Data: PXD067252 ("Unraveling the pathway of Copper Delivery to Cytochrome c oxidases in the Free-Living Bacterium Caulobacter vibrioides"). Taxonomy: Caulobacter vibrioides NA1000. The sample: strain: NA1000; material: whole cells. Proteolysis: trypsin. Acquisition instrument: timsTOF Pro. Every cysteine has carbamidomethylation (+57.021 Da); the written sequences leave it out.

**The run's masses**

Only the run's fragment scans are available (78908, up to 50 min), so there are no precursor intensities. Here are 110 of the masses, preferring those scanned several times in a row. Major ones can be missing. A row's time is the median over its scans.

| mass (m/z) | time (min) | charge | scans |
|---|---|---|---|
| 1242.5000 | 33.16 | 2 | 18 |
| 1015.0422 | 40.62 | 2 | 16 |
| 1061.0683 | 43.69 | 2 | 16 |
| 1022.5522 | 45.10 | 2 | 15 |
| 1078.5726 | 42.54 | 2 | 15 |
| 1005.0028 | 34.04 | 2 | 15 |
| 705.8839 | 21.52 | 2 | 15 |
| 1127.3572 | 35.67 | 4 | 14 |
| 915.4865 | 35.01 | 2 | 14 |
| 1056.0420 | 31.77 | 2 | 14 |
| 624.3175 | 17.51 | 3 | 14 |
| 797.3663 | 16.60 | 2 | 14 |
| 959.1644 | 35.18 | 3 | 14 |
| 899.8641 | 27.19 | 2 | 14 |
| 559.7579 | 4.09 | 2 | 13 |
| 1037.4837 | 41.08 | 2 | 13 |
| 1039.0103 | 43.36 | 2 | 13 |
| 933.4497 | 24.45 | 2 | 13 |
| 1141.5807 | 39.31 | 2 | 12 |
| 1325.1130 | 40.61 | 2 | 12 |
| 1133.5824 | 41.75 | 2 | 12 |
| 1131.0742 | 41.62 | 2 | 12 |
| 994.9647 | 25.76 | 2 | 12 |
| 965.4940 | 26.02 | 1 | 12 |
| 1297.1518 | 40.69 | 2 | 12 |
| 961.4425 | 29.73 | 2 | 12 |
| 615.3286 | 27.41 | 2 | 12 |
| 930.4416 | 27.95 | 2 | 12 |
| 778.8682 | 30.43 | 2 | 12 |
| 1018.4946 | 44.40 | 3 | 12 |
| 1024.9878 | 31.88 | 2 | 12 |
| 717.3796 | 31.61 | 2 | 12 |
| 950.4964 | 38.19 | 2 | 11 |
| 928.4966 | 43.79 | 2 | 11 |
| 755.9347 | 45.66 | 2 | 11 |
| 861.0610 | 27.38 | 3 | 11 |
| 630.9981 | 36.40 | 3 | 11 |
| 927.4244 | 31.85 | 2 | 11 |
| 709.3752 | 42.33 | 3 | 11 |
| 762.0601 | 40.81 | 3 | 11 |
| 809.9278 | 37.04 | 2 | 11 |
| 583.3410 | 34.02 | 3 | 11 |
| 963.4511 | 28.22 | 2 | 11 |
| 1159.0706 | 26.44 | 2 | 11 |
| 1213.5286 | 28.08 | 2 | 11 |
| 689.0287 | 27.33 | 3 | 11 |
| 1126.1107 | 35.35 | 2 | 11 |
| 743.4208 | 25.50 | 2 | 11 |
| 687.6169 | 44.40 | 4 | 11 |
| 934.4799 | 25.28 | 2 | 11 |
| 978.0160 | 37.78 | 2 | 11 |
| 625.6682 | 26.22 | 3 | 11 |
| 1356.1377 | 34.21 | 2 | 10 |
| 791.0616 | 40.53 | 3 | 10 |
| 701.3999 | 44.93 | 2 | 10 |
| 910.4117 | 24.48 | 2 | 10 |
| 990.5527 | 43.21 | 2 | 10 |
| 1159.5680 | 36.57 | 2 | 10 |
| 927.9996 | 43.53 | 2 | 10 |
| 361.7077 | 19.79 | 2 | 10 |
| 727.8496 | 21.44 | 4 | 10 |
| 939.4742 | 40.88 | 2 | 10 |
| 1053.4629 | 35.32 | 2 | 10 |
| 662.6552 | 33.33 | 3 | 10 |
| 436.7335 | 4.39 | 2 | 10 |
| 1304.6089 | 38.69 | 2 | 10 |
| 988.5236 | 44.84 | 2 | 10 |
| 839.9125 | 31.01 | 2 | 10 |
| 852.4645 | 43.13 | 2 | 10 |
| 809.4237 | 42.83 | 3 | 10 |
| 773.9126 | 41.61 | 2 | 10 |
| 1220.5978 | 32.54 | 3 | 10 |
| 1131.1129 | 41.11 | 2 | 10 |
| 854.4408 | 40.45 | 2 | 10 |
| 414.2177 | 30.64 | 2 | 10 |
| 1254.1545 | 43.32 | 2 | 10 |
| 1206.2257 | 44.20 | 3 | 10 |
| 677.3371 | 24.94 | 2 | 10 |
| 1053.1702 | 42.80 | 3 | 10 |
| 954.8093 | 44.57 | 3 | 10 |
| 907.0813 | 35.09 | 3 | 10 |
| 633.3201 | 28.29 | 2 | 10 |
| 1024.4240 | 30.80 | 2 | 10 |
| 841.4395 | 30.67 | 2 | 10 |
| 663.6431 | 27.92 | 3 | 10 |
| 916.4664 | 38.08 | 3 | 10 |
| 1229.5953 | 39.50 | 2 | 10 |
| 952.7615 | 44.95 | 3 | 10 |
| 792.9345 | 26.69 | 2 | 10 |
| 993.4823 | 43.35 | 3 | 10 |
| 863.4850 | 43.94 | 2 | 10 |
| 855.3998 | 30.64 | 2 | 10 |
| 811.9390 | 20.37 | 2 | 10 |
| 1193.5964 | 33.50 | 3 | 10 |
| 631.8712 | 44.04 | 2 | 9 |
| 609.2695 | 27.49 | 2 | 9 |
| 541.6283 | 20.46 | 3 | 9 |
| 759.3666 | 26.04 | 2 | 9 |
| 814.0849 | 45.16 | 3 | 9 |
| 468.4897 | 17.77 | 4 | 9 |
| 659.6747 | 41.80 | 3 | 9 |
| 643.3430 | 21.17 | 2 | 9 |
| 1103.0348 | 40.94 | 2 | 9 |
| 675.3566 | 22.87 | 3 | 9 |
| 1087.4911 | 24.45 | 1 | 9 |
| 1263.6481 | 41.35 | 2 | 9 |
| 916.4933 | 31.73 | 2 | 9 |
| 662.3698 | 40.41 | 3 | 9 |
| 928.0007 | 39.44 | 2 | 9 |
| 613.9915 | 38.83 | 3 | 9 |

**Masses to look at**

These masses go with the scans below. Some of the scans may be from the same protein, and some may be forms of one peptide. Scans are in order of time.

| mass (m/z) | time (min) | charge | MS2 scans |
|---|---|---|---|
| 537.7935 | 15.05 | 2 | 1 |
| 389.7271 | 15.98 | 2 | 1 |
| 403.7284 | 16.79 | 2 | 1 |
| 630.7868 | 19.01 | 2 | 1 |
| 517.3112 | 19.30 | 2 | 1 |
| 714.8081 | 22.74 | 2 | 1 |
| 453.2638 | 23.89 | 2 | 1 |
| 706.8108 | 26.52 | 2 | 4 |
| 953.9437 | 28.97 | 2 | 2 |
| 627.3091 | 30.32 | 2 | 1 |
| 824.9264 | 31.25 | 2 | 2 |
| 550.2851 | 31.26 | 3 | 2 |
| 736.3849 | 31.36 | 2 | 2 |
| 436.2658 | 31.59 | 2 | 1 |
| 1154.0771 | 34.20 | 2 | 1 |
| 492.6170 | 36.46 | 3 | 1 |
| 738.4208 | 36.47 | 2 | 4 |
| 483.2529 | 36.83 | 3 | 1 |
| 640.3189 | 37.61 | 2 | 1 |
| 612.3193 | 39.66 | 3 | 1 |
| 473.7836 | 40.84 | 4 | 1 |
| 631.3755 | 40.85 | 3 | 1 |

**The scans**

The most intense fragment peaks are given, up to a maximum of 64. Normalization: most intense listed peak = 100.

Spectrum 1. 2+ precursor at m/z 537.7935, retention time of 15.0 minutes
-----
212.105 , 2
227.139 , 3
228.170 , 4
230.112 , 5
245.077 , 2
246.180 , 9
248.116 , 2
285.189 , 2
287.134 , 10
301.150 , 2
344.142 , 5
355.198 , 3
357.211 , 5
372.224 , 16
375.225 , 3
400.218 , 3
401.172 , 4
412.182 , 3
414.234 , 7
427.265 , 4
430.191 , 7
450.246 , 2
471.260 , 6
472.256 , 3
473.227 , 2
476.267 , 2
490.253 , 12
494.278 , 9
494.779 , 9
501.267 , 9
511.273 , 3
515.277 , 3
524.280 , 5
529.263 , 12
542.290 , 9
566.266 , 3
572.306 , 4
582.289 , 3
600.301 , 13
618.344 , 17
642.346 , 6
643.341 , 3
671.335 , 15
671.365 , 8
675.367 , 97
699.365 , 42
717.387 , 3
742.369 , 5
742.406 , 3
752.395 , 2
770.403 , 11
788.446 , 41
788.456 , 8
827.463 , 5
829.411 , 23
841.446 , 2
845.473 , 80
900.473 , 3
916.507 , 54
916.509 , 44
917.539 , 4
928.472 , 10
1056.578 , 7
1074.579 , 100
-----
Peak labels: 246.18 [y2 +VK] | 375.23 [y3 +E] | 490.25 [y4 +D] | 618.34 [y5 +K] | 675.37 [y6 +G] | 788.46 [y7 +L] | 845.47 [y8 +G] | 916.51 [y9 +A] | 494.28 [y10 2+ +A] | 230.11 [b3 +SAA] | 287.13 [b4 +G] | 400.22 [b5 +L] | 829.41 [b9] | 928.47 [b10 +V] | 228.17 [y2-H2O] | 357.21 [y3-H2O] | 473.23 [y4-NH3] | 827.46 [y8-H2O] | 414.23 [y8-H2O 2+] | 450.25 [y9-NH3 2+] | 212.11 [b3-H2O] | 372.22 [a5] | 900.47 [a10] | 1074.58 [parent] | 245.08 [int(DE)] | 301.15 [int(GKD)] | 430.19 [int(GKDE)] | 494.78 [y10 2+ 13C]
Proposed peptide: SAAGLGKDEVK
Match confidence: 0.99
From: Major facilitator superfamily transporter (CCNA_00025, A0A0H3C3L7)

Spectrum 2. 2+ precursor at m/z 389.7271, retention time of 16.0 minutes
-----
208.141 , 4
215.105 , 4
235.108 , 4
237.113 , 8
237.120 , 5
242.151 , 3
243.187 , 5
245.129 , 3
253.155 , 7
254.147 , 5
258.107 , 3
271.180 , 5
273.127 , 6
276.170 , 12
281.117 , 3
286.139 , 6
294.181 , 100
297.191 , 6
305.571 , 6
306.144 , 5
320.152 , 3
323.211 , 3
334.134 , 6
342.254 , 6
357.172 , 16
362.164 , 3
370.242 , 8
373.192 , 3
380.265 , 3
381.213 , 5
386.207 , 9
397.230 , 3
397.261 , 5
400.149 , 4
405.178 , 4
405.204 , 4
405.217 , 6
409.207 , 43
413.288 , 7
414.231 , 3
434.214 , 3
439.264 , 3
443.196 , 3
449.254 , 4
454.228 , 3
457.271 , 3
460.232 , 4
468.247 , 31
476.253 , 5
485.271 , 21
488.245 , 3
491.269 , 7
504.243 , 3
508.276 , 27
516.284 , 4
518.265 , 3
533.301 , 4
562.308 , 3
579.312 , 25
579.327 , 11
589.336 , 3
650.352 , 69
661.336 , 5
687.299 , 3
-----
Peak labels: 294.18 [y2 +FK] | 409.21 [y3 +D] | 508.28 [y4 +V] | 579.31 [y5 +A] | 650.35 [y6 +A] | 271.18 [b3 +KAA] | 370.24 [b4 +V] | 485.27 [b5 +D] | 276.17 [y2-H2O] | 254.15 [b3-NH3] | 468.25 [b5-NH3] | 381.21 [parent-NH3 2+] | 242.15 [int(AAV)] | 286.14 [int(AVD)]
Proposed peptide: KAAVDFK
Match confidence: 0.99
From: O-antigen polymerase (CCNA_00164, A0A0H3C5B6)

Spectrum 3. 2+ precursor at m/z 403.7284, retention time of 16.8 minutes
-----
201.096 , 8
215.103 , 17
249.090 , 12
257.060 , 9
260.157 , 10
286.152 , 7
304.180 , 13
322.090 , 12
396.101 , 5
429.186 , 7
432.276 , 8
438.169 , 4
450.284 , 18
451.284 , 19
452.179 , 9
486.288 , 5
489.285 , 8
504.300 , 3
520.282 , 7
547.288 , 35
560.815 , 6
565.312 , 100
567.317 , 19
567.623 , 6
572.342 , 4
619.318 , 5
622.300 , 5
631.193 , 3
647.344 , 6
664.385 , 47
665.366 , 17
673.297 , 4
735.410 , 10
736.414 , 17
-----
Peak labels: 450.28 [y3 +FKR] | 565.31 [y4 +D] | 664.39 [y5 +V] | 735.41 [y6 +A] | 547.29 [y4-H2O] | 647.34 [y5-NH3] | 215.10 [int(VD)]
Proposed peptide: AAVDFKR
Match confidence: 0.98
From: O-antigen polymerase (CCNA_00164, A0A0H3C5B6)

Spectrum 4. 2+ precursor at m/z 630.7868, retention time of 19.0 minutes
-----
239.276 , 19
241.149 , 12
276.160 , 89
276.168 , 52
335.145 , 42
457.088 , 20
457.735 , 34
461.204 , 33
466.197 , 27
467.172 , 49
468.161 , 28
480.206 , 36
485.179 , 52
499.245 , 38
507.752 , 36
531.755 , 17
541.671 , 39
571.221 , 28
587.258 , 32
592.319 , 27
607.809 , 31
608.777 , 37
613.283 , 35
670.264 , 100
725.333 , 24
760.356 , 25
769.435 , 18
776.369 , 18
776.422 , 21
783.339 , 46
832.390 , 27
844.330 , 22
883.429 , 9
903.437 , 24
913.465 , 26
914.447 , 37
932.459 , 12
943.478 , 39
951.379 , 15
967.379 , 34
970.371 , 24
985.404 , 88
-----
Peak labels: 276.16 [y2 +EK] | 670.26 [b6] | 985.40 [b9 +SDI] | 967.38 [b9-H2O] | 485.18 [int(HEMS)]
Proposed peptide: NHEMSASDIEK
Match confidence: 0.60
From: dTDP-glucose 4,6-dehydratase (CCNA_01439, A0A0H3C7C2), if the peptide is right

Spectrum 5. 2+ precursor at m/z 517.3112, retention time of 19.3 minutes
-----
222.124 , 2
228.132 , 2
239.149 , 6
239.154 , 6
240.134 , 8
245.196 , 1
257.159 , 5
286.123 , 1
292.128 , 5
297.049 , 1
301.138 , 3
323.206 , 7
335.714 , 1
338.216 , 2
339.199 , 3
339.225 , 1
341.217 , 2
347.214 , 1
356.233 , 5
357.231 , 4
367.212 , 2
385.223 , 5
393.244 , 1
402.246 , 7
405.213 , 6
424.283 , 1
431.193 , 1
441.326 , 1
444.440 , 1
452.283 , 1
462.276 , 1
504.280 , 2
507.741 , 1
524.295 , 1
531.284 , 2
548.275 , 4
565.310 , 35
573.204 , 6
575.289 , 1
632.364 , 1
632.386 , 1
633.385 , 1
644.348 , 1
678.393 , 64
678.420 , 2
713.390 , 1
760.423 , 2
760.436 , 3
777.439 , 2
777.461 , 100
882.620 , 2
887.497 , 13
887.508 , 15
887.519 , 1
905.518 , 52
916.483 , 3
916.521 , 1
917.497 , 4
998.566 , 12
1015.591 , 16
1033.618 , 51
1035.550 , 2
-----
Peak labels: 402.25 [y3 +QVR] | 565.31 [y4 +Y] | 678.39 [y5 +I] | 777.46 [y6 +V] | 905.52 [y7 +Q] | 257.16 [b2 +KQ] | 356.23 [b3 +V] | 760.44 [b6 +IYQ] | 385.22 [y3-NH3] | 548.28 [y4-NH3] | 239.15 [b2-H2O] | 240.13 [b2-NH3] | 338.22 [b3-H2O] | 339.20 [b3-NH3] | 452.28 [b4-NH3] | 1033.62 [parent] | 228.13 [int(QV)] | 292.13 [int(YQ)] | 341.22 [int(QVI)] | 405.21 [int(IYQ)] | 504.28 [int(QVIY)]
Proposed peptide: KQVIYQVR
Match confidence: 0.99
From: O-antigen polymerase (CCNA_00164, A0A0H3C5B6)

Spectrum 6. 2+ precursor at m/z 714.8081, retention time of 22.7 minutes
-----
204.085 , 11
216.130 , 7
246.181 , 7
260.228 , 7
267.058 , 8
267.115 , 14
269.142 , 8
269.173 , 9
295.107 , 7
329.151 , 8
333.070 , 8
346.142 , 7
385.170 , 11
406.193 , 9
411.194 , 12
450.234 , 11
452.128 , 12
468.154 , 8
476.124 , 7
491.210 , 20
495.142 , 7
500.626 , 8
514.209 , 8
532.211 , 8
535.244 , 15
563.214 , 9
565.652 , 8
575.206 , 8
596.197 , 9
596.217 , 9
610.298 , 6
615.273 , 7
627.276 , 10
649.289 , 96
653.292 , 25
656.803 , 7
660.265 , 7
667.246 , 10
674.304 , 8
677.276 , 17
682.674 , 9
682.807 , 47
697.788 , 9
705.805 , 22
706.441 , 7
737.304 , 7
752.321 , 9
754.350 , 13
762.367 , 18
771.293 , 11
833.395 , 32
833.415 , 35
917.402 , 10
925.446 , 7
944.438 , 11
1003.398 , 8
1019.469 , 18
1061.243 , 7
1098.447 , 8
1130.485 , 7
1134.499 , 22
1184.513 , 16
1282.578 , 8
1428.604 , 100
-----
Peak labels: 535.24 [y5] | 649.29 [y6 +N] | 762.37 [y7 +I] | 833.42 [y8 +A] | 1019.47 [y10 +GE] | 1134.50 [y11 +D] | 295.11 [b2 +M[Oxidation]F] | 596.20 [b5 +DGE] | 667.25 [b6 +A] | 944.44 [y9-H2O] | 267.12 [a2] | 682.81 [parent-CH4SO 2+] | 705.81 [parent-H2O 2+] | 1428.60 [parent]
Proposed peptide: M[Oxidation]FDGEAINSSEGR
Match confidence: 0.99
From: Glucose-6-phosphate isomerase (pgi, B8GY92)

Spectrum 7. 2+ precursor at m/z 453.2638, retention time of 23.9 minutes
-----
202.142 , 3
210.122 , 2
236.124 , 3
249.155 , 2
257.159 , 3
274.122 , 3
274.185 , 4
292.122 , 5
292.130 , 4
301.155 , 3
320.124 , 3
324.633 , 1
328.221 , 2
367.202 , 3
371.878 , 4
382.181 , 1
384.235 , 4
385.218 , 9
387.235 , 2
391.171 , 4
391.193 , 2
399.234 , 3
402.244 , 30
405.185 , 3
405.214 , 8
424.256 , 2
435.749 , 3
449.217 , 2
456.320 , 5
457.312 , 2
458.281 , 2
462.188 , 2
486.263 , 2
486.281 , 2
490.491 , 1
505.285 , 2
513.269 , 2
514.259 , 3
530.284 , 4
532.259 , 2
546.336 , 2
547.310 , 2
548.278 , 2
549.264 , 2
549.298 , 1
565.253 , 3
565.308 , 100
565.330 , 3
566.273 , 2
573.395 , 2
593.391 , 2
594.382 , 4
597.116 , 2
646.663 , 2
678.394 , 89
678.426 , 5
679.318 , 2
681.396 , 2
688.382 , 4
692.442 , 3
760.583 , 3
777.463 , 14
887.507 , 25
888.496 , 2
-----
Against scan 5, the neutral mass is about 128.09 Da lighter. The peaks in common include that scan's y3, y4, y5 and y6.
Peak labels: 274.19 [y2 +VR] | 402.24 [y3 +Q] | 565.31 [y4 +Y] | 678.39 [y5 +I] | 777.46 [y6 +V] | 257.16 [y2-NH3] | 384.24 [y3-H2O] | 385.22 [y3-NH3] | 548.28 [y4-NH3] | 210.12 [b2-H2O] | 486.26 [b4-H2O] | 292.13 [int(YQ)] | 405.21 [int(IYQ)]
Proposed peptide: QVIYQVR
Match confidence: 0.99
From: O-antigen polymerase (CCNA_00164, A0A0H3C5B6)

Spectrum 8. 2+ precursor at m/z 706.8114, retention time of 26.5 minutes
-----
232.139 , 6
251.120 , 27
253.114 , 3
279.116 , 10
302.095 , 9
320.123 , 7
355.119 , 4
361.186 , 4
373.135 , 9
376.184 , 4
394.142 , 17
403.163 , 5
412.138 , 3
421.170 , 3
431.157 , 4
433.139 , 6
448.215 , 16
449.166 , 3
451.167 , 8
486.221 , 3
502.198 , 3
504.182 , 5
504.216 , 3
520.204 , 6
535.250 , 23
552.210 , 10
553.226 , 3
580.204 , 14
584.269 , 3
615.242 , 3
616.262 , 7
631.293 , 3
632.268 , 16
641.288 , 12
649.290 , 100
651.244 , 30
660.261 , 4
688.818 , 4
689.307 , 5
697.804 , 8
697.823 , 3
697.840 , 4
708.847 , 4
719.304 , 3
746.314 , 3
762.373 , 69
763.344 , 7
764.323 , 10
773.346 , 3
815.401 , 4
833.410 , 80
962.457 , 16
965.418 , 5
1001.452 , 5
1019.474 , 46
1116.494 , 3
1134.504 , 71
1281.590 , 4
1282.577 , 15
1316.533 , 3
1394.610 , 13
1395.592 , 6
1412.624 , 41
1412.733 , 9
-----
Compared with scan 6, this peptide measures about 15.99 Da lighter. Recurring here: scan 6's y5, y6, y7, y8, y10 and y11. Moved by the same mass: that scan's b2 to 279.12, b5 to 580.20, b6 to 651.24.
Peak labels: 232.14 [y2 +GR] | 361.19 [y3 +E] | 448.22 [y4 +S] | 535.25 [y5 +S] | 649.29 [y6 +N] | 762.37 [y7 +I] | 833.41 [y8 +A] | 962.46 [y9 +E] | 1019.47 [y10 +G] | 1134.50 [y11 +D] | 1281.59 [y12 +F] | 641.29 [y12 2+] | 279.12 [b2 +MF] | 394.14 [b3 +D] | 451.17 [b4 +G] | 580.20 [b5 +E] | 651.24 [b6 +A] | 764.32 [b7 +I] | 965.42 [b9 +NS] | 632.27 [y6-NH3] | 815.40 [y8-H2O] | 1001.45 [y10-H2O] | 1116.49 [y11-H2O] | 746.31 [b7-H2O] | 251.12 [a2] | 552.21 [a5] | 697.80 [parent-H2O 2+] | 320.12 [int(FDG)] | 373.14 [int(DGEA)] | 449.17 [int(FDGE)]
Proposed peptide: MFDGEAINSSEGR
Match confidence: 0.99
From: Glucose-6-phosphate isomerase (pgi, B8GY92)

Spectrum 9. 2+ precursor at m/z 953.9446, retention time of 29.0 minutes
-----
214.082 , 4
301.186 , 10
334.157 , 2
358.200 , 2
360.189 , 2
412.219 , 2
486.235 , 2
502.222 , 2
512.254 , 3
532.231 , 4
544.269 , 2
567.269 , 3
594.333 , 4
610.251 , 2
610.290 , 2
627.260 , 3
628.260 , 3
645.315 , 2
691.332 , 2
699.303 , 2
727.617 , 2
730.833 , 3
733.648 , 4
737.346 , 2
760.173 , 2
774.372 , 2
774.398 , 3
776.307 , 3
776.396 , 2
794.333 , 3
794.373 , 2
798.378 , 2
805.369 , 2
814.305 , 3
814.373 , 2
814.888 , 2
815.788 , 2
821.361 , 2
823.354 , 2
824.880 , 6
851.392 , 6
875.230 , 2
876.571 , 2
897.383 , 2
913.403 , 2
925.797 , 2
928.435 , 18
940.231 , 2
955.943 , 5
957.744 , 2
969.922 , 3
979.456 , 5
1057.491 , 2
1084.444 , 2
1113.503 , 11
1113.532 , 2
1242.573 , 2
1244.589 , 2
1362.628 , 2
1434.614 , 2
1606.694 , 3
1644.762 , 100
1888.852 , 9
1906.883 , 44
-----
Peak labels: 301.19 [y3 +PGK] | 544.27 [y5 +DQ] | 645.32 [y6 +T] | 774.37 [y7 +E] | 928.44 [y9 +PG] | 1113.50 [y11 +GQ] | 1242.57 [y12 +E] | 730.83 [y14 2+ +AF] | 1644.76 [y16 +PS] | 360.19 [b3 +YVP] | 794.37 [b7] | 851.39 [b8 +G] | 979.46 [b9 +Q] | 1606.69 [b15] | 412.22 [y4-NH3] | 814.37 [y8-NH3] | 1906.88 [parent] | 628.26 [int(PGETDQ)]
Proposed peptide: YVPSAFEGQPGETDQPGK
Match confidence: 0.99
From: dTDP-glucose 4,6-dehydratase (CCNA_01439, A0A0H3C7C2)

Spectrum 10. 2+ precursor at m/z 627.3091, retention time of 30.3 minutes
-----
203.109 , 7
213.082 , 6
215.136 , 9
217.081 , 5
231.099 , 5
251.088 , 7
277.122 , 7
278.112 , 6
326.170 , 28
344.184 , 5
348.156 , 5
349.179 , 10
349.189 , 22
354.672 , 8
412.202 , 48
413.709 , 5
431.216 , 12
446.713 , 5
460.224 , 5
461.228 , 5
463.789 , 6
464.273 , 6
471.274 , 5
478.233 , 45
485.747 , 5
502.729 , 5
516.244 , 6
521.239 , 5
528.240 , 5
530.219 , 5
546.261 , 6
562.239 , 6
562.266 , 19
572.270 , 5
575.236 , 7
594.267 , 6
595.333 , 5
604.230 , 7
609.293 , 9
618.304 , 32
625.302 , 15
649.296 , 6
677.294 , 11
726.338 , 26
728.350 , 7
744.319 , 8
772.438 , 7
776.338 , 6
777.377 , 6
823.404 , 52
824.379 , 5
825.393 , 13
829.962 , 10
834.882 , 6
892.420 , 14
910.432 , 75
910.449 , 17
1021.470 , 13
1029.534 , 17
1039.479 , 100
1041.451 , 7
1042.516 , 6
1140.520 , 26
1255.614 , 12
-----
Peak labels: 349.19 [y3 +AMK] | 478.23 [y4 +E] | 625.30 [y5 +F] | 726.34 [y6 +T] | 823.40 [y7 +P] | 412.20 [y7 2+] | 910.43 [y8 +S] | 1039.48 [y9 +E] | 1140.52 [y10 +T] | 215.14 [b2 +LT] | 344.18 [b3 +E] | 431.22 [b4 +S] | 460.22 [y4-H2O] | 354.67 [y6-H2O 2+] | 892.42 [y8-H2O] | 446.71 [y8-H2O 2+] | 1021.47 [y9-H2O] | 326.17 [b3-H2O] | 618.30 [parent-H2O 2+] | 217.08 [int(ES)] | 231.10 [int(TE)] | 348.16 [int(FEA)] | 677.29 [int(PTFEAM)]
Proposed peptide: LTESPTFEAMK
Match confidence: 0.99
From: Major facilitator superfamily transporter (CCNA_00025, A0A0H3C3L7)

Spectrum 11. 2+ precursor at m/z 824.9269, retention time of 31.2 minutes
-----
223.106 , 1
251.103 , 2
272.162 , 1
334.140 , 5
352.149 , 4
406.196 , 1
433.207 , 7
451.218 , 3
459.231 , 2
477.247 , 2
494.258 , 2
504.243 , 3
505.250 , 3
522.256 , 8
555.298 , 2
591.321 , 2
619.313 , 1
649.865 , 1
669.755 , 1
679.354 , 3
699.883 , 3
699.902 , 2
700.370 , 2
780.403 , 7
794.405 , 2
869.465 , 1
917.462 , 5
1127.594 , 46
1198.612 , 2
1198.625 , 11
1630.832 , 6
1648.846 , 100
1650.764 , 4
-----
Peak labels: 679.35 [y6] | 780.40 [y7 +T] | 917.46 [y8 +H] | 459.23 [y8 2+] | 1127.59 [y10 +PL] | 1198.63 [y11 +A] | 699.88 [y13 2+ +TV] | 251.10 [b2 +SY] | 352.15 [b3 +T] | 451.22 [b4 +V] | 522.26 [b5 +A] | 619.31 [b6 +P] | 869.47 [b8 +LH] | 555.30 [y10-H2O 2+] | 334.14 [b3-H2O] | 433.21 [b4-H2O] | 504.24 [b5-H2O] | 223.11 [a2] | 494.26 [a5] | 1648.85 [parent] | 272.16 [int(TVA)]
Proposed peptide: SYTVAPLHTSAFQAR
Match confidence: 0.99
From: O-antigen polymerase (CCNA_00164, A0A0H3C5B6)

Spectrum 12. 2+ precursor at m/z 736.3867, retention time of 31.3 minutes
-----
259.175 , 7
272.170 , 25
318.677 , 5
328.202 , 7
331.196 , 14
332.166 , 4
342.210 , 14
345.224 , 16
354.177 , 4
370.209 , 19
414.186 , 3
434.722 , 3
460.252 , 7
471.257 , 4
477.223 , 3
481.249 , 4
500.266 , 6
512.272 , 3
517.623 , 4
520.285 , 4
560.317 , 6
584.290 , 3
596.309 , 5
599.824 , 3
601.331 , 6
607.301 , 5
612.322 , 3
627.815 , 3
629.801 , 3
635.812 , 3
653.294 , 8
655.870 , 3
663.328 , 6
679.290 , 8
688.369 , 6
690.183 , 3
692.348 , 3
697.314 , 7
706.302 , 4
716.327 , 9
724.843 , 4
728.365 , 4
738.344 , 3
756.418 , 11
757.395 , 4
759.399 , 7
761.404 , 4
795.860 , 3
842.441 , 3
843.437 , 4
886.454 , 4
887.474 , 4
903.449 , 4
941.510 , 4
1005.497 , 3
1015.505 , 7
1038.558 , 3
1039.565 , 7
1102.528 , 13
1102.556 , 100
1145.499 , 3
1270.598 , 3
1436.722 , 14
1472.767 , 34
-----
Peak labels: 345.22 [y3 +AVR] | 460.25 [y4 +D] | 688.37 [y6 +EV] | 759.40 [y7 +A] | 1005.50 [y9 +VM[Oxidation]] | 1102.56 [y10 +P] | 370.21 [b4] | 328.20 [y3-NH3] | 842.44 [y8-CH4SO] | 941.51 [y9-CH4SO] | 1038.56 [y10-CH4SO] | 607.30 [y11-NH3 2+] | 1270.60 [y12-NH3] | 635.81 [y12-NH3 2+] | 692.35 [y13-NH3 2+]
Proposed peptide: ALGQPVM[Oxidation]AEVDAVR
Match confidence: 0.90
From: Glucose-6-phosphate isomerase (pgi, B8GY92)

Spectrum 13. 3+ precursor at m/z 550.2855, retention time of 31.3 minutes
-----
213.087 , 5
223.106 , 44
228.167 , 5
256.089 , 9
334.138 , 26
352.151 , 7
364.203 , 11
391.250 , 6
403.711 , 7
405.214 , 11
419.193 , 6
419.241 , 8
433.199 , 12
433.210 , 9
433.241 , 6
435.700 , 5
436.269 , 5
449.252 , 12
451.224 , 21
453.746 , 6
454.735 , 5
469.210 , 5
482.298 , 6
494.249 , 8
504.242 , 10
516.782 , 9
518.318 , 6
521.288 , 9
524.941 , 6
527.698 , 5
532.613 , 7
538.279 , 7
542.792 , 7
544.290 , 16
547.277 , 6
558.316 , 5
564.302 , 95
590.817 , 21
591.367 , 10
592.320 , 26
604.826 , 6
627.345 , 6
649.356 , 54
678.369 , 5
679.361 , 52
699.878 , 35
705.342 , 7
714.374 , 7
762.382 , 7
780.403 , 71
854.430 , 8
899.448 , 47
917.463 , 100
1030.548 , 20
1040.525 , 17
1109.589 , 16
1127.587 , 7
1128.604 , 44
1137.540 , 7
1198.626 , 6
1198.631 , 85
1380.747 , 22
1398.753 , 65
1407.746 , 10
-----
The same neutral mass as scan 11, in a different charge state and at about the same time. Recurring here: that scan's b3, b4, y6, y7, y8, y10, y11 and y13 2+.
Peak labels: 521.29 [y4] | 592.32 [y5 +A] | 679.36 [y6 +S] | 780.40 [y7 +T] | 917.46 [y8 +H] | 1030.55 [y9 +L] | 1127.59 [y10 +P] | 564.30 [y10 2+] | 1198.63 [y11 +A] | 649.36 [y12 2+ +V] | 433.24 [y12 3+] | 1398.75 [y13 +T] | 699.88 [y13 2+] | 352.15 [b3 +SYT] | 451.22 [b4 +V] | 762.38 [y7-H2O] | 899.45 [y8-H2O] | 1109.59 [y10-H2O] | 590.82 [y11-H2O 2+] | 1380.75 [y13-H2O] | 334.14 [b3-H2O] | 433.21 [b4-H2O] | 504.24 [b5-H2O] | 714.37 [b7-H2O] | 223.11 [a2] | 544.29 [parent-H2O 3+] | 419.24 [int(APLH)] | 449.25 [int(PLHT)]
Proposed peptide: SYTVAPLHTSAFQAR
Match confidence: 0.99
From: O-antigen polymerase (CCNA_00164, A0A0H3C5B6)

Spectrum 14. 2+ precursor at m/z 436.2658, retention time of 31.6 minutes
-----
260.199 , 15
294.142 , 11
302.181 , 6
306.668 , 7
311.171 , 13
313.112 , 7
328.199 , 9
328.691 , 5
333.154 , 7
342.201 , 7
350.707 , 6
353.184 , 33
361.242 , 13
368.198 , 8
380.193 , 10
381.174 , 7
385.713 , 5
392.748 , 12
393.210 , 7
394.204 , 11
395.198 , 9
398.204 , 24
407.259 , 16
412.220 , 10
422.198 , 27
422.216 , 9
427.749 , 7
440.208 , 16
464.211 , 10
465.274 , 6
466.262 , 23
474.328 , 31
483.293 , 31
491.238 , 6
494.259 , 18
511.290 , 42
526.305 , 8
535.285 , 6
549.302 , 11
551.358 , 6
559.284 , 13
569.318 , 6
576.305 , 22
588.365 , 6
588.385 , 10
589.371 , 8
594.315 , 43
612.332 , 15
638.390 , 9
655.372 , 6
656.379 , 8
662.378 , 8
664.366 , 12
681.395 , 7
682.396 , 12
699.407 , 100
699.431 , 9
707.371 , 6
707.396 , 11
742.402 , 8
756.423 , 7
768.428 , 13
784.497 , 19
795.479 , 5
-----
Peak labels: -
Proposed peptide: none found

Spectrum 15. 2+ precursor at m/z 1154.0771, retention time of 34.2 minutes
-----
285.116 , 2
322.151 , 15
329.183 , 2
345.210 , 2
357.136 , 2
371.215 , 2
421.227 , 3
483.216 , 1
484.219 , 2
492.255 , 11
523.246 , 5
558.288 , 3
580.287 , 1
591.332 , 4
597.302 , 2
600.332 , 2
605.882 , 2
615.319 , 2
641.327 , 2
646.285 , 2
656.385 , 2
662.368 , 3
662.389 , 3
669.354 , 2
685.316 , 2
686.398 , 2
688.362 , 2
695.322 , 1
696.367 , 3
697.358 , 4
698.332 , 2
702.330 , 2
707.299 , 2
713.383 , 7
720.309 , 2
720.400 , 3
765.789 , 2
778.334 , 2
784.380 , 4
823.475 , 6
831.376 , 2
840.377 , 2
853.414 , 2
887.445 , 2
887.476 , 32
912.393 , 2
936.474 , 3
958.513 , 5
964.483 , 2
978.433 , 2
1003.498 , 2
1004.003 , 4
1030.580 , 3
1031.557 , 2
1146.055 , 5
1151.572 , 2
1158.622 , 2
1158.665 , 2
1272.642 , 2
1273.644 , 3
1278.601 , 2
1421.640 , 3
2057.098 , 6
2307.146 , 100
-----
Peak labels: 322.15 [y2 +M[Oxidation]R] | 421.23 [y3 +V] | 492.26 [y4 +A] | 591.33 [y5 +V] | 662.37 [y6 +A] | 887.48 [y9 +PAG] | 958.51 [y10 +A] | 1272.64 [y13 +NEA] | 1003.50 [y21 2+] | 558.29 [b6] | 615.32 [b7 +G] | 964.48 [b10 +VSY] | 1278.60 [b13 +ANE] | 597.30 [b7-H2O] | 696.37 [b8-H2O] | 697.36 [b8-NH3] | 784.38 [b9-NH3] | 2307.15 [parent] | 1273.64 [y13 13C]
Proposed peptide: STLANAGVSYANEAAPAGAVAVM[Oxidation]R
Match confidence: 0.99
From: Major facilitator superfamily transporter (CCNA_00025, A0A0H3C3L7)

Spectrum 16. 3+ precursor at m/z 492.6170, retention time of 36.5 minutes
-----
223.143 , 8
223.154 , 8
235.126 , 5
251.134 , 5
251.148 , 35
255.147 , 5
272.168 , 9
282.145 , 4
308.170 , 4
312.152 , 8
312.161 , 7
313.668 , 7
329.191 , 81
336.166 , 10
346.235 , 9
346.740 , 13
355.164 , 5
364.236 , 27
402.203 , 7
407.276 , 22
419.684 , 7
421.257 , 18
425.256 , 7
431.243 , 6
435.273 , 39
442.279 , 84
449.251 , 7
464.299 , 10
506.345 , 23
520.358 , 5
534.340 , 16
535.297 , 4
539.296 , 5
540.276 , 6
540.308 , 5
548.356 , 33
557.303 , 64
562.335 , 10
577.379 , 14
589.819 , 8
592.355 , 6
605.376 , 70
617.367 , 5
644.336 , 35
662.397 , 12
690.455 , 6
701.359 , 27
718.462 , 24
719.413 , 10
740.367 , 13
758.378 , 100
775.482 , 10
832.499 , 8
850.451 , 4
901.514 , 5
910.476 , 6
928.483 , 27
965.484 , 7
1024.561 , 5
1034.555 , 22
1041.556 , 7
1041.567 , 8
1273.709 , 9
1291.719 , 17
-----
Peak labels: 272.17 [y2 +PR] | 329.19 [y3 +G] | 442.28 [y4 +L] | 557.30 [y5 +D] | 644.34 [y6 +S] | 701.36 [y7 +G] | 758.38 [y8 +G] | 928.48 [y10 +GI] | 1041.57 [y11 +I] | 589.82 [y12 2+ +H] | 1291.72 [y13 +L] | 431.24 [y13 3+] | 435.27 [b4] | 548.36 [b5 +I] | 605.38 [b6 +G] | 718.46 [b7 +I] | 775.48 [b8 +G] | 832.50 [b9 +G] | 1034.56 [b11 +SD] | 255.15 [y2-NH3] | 312.16 [y3-NH3] | 425.26 [y4-NH3] | 539.30 [y5-H2O] | 540.28 [y5-NH3] | 313.67 [y6-H2O 2+] | 740.37 [y8-H2O] | 910.48 [y10-H2O] | 1024.56 [y11-NH3] | 1273.71 [y13-H2O] | 901.51 [b10-H2O] | 407.28 [a4] | 520.36 [a5] | 577.38 [a6] | 223.15 [int(LH-CO)] | 251.15 [int(LH)] | 308.17 [int(HIG)] | 364.24 [int(ILH)] | 421.26 [int(LHIG)]
Proposed peptide: AILHIGIGGSDLGPR
Match confidence: 0.99
From: Glucose-6-phosphate isomerase (pgi, B8GY92)

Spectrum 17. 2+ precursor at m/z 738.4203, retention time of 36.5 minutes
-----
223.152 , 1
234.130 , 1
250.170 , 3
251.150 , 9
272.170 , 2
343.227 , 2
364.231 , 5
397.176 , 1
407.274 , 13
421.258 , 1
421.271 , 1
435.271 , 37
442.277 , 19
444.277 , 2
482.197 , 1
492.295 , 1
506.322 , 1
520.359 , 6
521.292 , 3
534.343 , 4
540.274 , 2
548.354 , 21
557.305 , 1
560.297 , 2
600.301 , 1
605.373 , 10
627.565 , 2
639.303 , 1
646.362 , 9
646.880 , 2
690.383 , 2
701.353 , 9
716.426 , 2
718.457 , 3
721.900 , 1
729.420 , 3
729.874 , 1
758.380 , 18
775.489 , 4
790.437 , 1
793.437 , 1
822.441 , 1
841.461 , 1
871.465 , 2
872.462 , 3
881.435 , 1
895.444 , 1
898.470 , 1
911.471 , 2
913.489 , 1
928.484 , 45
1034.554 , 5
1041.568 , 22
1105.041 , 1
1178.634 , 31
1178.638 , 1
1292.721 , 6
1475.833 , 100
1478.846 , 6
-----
Same neutral mass as scan 16, in a different charge state and at about the same time. The peaks in common include scan 16's b11, y2, y4, y5, y7, y8, y10 and y11.
Peak labels: 272.17 [y2 +PR] | 442.28 [y4 +LG] | 557.31 [y5 +D] | 701.35 [y7 +GS] | 758.38 [y8 +G] | 871.47 [y9 +I] | 928.48 [y10 +G] | 1041.57 [y11 +I] | 521.29 [y11 2+] | 1178.63 [y12 +H] | 646.36 [y13 2+ +L] | 435.27 [b4] | 548.35 [b5 +I] | 605.37 [b6 +G] | 718.46 [b7 +I] | 775.49 [b8 +G] | 1034.55 [b11 +GSD] | 540.27 [y5-NH3] | 911.47 [y10-NH3] | 407.27 [a4] | 520.36 [a5] | 729.42 [parent-H2O 2+] | 1475.83 [parent] | 251.15 [int(LH)] | 421.26 [int(LHIG)]
Proposed peptide: AILHIGIGGSDLGPR
Match confidence: 0.99
From: Glucose-6-phosphate isomerase (pgi, B8GY92)

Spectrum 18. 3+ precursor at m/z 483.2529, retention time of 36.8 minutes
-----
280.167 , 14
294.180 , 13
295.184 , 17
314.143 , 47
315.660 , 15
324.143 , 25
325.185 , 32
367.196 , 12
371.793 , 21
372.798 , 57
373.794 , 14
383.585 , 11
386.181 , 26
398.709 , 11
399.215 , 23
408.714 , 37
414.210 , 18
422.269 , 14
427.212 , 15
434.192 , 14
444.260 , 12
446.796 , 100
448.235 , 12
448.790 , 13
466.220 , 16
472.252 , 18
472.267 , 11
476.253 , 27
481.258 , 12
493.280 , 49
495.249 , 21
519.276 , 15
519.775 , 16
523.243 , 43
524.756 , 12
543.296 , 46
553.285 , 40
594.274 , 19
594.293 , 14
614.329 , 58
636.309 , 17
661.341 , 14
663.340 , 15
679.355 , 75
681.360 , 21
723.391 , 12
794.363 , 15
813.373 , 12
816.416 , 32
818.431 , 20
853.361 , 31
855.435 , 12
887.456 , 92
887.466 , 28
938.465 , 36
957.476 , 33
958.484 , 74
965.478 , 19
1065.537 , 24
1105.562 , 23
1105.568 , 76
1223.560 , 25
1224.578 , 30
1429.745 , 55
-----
Peak labels: 294.18 [y2 +FK] | 493.28 [y4 +QA] | 679.36 [y5 +W] | 816.42 [y6 +H] | 408.71 [y6 2+] | 887.46 [y7 +A] | 958.48 [y8 +A] | 1105.56 [y9 +F] | 553.29 [y9 2+] | 476.25 [y4-NH3] | 325.19 [b3-H2O] | 472.25 [b4-H2O] | 543.30 [b5-H2O] | 614.33 [b6-H2O] | 938.47 [b8-NH3] | 1065.54 [b9-H2O] | 386.18 [int(WQA)] | 427.21 [int(FAAH)] | 466.22 [int(AAHW)] | 523.24 [int(AHWQ)]
Proposed peptide: QTIFAAHWQAFK
Match confidence: 0.99
From: O-antigen polymerase (CCNA_00164, A0A0H3C5B6)

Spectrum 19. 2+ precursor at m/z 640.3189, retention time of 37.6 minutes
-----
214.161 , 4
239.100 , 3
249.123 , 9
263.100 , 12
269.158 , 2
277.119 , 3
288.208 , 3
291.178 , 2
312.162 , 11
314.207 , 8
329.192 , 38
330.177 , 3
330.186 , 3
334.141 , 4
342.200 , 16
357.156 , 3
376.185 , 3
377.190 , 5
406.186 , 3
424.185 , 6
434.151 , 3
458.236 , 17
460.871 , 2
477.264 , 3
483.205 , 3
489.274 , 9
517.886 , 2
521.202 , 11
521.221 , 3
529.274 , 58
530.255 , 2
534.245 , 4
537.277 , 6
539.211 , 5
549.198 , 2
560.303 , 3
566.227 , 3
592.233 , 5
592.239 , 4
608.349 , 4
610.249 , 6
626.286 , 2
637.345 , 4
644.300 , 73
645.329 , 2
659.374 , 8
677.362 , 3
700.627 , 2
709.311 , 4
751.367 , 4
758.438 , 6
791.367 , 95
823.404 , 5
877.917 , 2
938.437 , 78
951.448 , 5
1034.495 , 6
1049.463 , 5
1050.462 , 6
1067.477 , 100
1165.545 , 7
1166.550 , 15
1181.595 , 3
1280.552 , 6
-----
Peak labels: 329.19 [y3 +PGR] | 458.24 [y4 +E] | 529.27 [y5 +A] | 644.30 [y6 +D] | 791.37 [y7 +F] | 938.44 [y8 +F] | 1067.48 [y9 +E] | 534.25 [y9 2+] | 1166.55 [y10 +V] | 342.20 [b3 +IVE] | 489.27 [b4 +F] | 751.37 [b6 +FD] | 951.45 [b8 +AE] | 626.29 [y6-H2O] | 1049.46 [y9-H2O] | 1050.46 [y9-NH3] | 314.21 [a3] | 249.12 [int(EF-CO)] | 277.12 [int(EF)] | 334.14 [int(FDA)] | 376.19 [int(VEF)] | 424.19 [int(EFF)] | 539.21 [int(EFFD)]
Proposed peptide: IVEFFDAEPGR
Match confidence: 0.99
From: Glucose-6-phosphate isomerase (pgi, B8GY92)

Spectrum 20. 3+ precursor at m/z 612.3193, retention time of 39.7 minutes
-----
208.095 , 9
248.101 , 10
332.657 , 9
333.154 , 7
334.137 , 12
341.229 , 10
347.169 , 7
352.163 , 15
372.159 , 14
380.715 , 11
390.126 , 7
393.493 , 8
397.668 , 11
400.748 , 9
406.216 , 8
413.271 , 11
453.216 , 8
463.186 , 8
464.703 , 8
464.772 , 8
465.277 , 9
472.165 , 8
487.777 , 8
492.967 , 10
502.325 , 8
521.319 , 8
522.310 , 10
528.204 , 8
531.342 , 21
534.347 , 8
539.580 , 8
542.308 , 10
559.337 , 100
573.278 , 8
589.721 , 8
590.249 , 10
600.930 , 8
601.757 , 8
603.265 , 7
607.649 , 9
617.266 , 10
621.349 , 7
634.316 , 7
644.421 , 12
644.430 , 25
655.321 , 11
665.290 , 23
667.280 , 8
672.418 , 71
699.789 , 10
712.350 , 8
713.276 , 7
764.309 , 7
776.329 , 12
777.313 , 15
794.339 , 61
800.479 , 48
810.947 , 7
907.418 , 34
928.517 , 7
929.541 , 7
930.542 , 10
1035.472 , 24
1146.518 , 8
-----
Peak labels: 665.29 [y6] | 333.15 [y6 2+] | 794.34 [y7 +E] | 397.67 [y7 2+] | 907.42 [y8 +L] | 1035.47 [y9 +Q] | 712.35 [y12 2+ +FLQ] | 341.23 [b3 +RLA] | 559.34 [b5 +AF] | 672.42 [b6 +L] | 800.48 [b7 +Q] | 400.75 [b7 2+] | 464.77 [b8 2+ +Q] | 521.32 [b9 2+ +L] | 776.33 [y7-H2O] | 777.31 [y7-NH3] | 1146.52 [y10-NH3] | 573.28 [y10-H2O 2+] | 542.31 [b5-NH3] | 531.34 [a5] | 644.42 [a6] | 465.28 [b8 2+ 13C]
Proposed peptide: RLAAFLQQLEMESNGK
Match confidence: 0.99
From: Glucose-6-phosphate isomerase (pgi, B8GY92)

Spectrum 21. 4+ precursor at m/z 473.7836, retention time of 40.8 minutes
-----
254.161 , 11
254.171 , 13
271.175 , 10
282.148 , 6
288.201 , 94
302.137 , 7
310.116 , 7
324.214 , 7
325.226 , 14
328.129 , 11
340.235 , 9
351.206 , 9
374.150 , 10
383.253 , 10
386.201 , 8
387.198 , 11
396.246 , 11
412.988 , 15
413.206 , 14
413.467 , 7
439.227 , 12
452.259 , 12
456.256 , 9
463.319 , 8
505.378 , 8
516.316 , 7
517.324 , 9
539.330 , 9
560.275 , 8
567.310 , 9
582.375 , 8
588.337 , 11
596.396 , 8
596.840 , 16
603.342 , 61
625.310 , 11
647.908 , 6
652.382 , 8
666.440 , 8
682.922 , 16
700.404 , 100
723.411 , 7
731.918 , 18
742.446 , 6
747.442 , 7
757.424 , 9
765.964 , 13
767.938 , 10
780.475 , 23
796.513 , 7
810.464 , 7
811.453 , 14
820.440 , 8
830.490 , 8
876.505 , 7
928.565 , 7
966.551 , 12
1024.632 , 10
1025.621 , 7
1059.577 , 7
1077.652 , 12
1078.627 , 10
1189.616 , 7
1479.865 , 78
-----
Peak labels: 288.20 [y2 +LR] | 516.32 [y4 +ID] | 603.34 [y5 +S] | 700.40 [y6 +P] | 1024.63 [y9 +PVK] | 682.92 [y12 2+ +ALR] | 1479.87 [y13 +D] | 271.18 [y2-NH3] | 386.20 [y3-NH3] | 811.45 [y7-NH3] | 731.92 [y13-NH3 2+] | 254.16 [int(RP)] | 325.23 [int(PVK)] | 413.21 [int(PSID)] | 456.26 [int(DALR)]
Proposed peptide: LLWDALRPVKPSIDLR
Match confidence: 0.90
From: Glucose-6-phosphate isomerase (pgi, B8GY92)

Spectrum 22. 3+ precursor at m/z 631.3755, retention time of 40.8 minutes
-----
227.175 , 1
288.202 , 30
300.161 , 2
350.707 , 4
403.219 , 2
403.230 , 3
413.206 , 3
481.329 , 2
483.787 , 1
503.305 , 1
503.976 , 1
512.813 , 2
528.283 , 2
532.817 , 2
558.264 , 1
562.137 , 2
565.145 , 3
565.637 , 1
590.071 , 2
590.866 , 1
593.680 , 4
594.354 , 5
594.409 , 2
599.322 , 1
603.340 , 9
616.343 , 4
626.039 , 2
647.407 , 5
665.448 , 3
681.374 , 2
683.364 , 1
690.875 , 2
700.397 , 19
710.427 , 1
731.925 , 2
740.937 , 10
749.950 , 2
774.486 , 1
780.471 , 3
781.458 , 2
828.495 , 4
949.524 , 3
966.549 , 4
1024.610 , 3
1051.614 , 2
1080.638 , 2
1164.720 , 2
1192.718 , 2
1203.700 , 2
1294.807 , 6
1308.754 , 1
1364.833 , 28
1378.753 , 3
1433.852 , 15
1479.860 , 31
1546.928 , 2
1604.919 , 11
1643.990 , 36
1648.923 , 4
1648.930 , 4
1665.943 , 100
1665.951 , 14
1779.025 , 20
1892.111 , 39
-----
Same neutral mass as scan 21, at another charge and at about the same time. Recurring here: that scan's y2, y5, y6, y9 and y13.
Peak labels: 288.20 [y2 +LR] | 403.23 [y3 +D] | 603.34 [y5 +SI] | 700.40 [y6 +P] | 350.71 [y6 2+] | 828.50 [y7 +K] | 1024.61 [y9 +PV] | 512.81 [y9 2+] | 590.87 [y10 2+ +R] | 647.41 [y11 2+ +L] | 1364.83 [y12 +A] | 1479.86 [y13 +D] | 1665.94 [y14 +W] | 1779.03 [y15 +L] | 593.68 [y15 3+] | 227.18 [b2 +LL] | 528.28 [b4 +WD] | 599.32 [b5 +A] | 532.82 [b9 2+] | 1192.72 [b10 +K] | 1604.92 [b14] | 683.36 [y6-NH3] | 731.93 [y13-NH3 2+] | 1648.92 [y14-NH3] | 1164.72 [a10] | 1892.11 [parent] | 413.21 [int(PSID)]
Proposed peptide: LLWDALRPVKPSIDLR
Match confidence: 0.99
From: Glucose-6-phosphate isomerase (pgi, B8GY92)

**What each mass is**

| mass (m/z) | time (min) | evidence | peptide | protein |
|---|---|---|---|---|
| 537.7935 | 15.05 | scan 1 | SAAGLGKDEVK | Major facilitator superfamily transporter (A0A0H3C3L7) |
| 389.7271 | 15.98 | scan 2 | KAAVDFK | O-antigen polymerase (A0A0H3C5B6) |
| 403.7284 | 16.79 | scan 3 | AAVDFKR | O-antigen polymerase (A0A0H3C5B6) |
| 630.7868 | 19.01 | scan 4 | NHEMSASDIEK (uncertain) | dTDP-glucose 4,6-dehydratase (A0A0H3C7C2), if the peptide is right |
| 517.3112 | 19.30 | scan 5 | KQVIYQVR | O-antigen polymerase (A0A0H3C5B6) |
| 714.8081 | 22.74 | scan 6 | M[Oxidation]FDGEAINSSEGR | pgi |
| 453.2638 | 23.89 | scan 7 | QVIYQVR | O-antigen polymerase (A0A0H3C5B6) |
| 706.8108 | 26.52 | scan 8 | MFDGEAINSSEGR | pgi |
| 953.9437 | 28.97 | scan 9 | YVPSAFEGQPGETDQPGK | dTDP-glucose 4,6-dehydratase (A0A0H3C7C2) |
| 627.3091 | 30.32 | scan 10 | LTESPTFEAMK | Major facilitator superfamily transporter (A0A0H3C3L7) |
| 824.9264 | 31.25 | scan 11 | SYTVAPLHTSAFQAR | O-antigen polymerase (A0A0H3C5B6) |
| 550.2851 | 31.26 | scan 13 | SYTVAPLHTSAFQAR | O-antigen polymerase (A0A0H3C5B6) |
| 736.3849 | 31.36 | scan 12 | ALGQPVM[Oxidation]AEVDAVR | pgi |
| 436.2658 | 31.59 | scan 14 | unknown | - |
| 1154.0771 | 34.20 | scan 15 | STLANAGVSYANEAAPAGAVAVM[Oxidation]R | Major facilitator superfamily transporter (A0A0H3C3L7) |
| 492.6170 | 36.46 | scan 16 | AILHIGIGGSDLGPR | pgi |
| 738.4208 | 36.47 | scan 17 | AILHIGIGGSDLGPR | pgi |
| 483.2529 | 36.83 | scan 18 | QTIFAAHWQAFK | O-antigen polymerase (A0A0H3C5B6) |
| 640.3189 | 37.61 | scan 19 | IVEFFDAEPGR | pgi |
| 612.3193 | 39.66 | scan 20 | RLAAFLQQLEMESNGK | pgi |
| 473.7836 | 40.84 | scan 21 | LLWDALRPVKPSIDLR | pgi |
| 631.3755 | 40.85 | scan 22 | LLWDALRPVKPSIDLR | pgi |

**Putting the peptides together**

- Scans 1, 10 and 15: 3 peptides of Major facilitator superfamily transporter (CCNA_00025, A0A0H3C3L7). These scans cover residues 213-223, 379-402 and 412-422 of its 550 residues.
- Scans 2, 3, 5, 7, 11, 13 and 18: 6 peptides of O-antigen polymerase (CCNA_00164, A0A0H3C5B6). These scans cover residues 318-329, 540-547, 560-574 and 591-598 of its 641 residues.
- Scans 6, 8, 12, 16, 17, 19, 20, 21 and 22: 6 peptides of Glucose-6-phosphate isomerase (pgi, B8GY92). These scans cover residues 23-33, 77-89, 106-119, 144-174 and 338-353 of its 539 residues.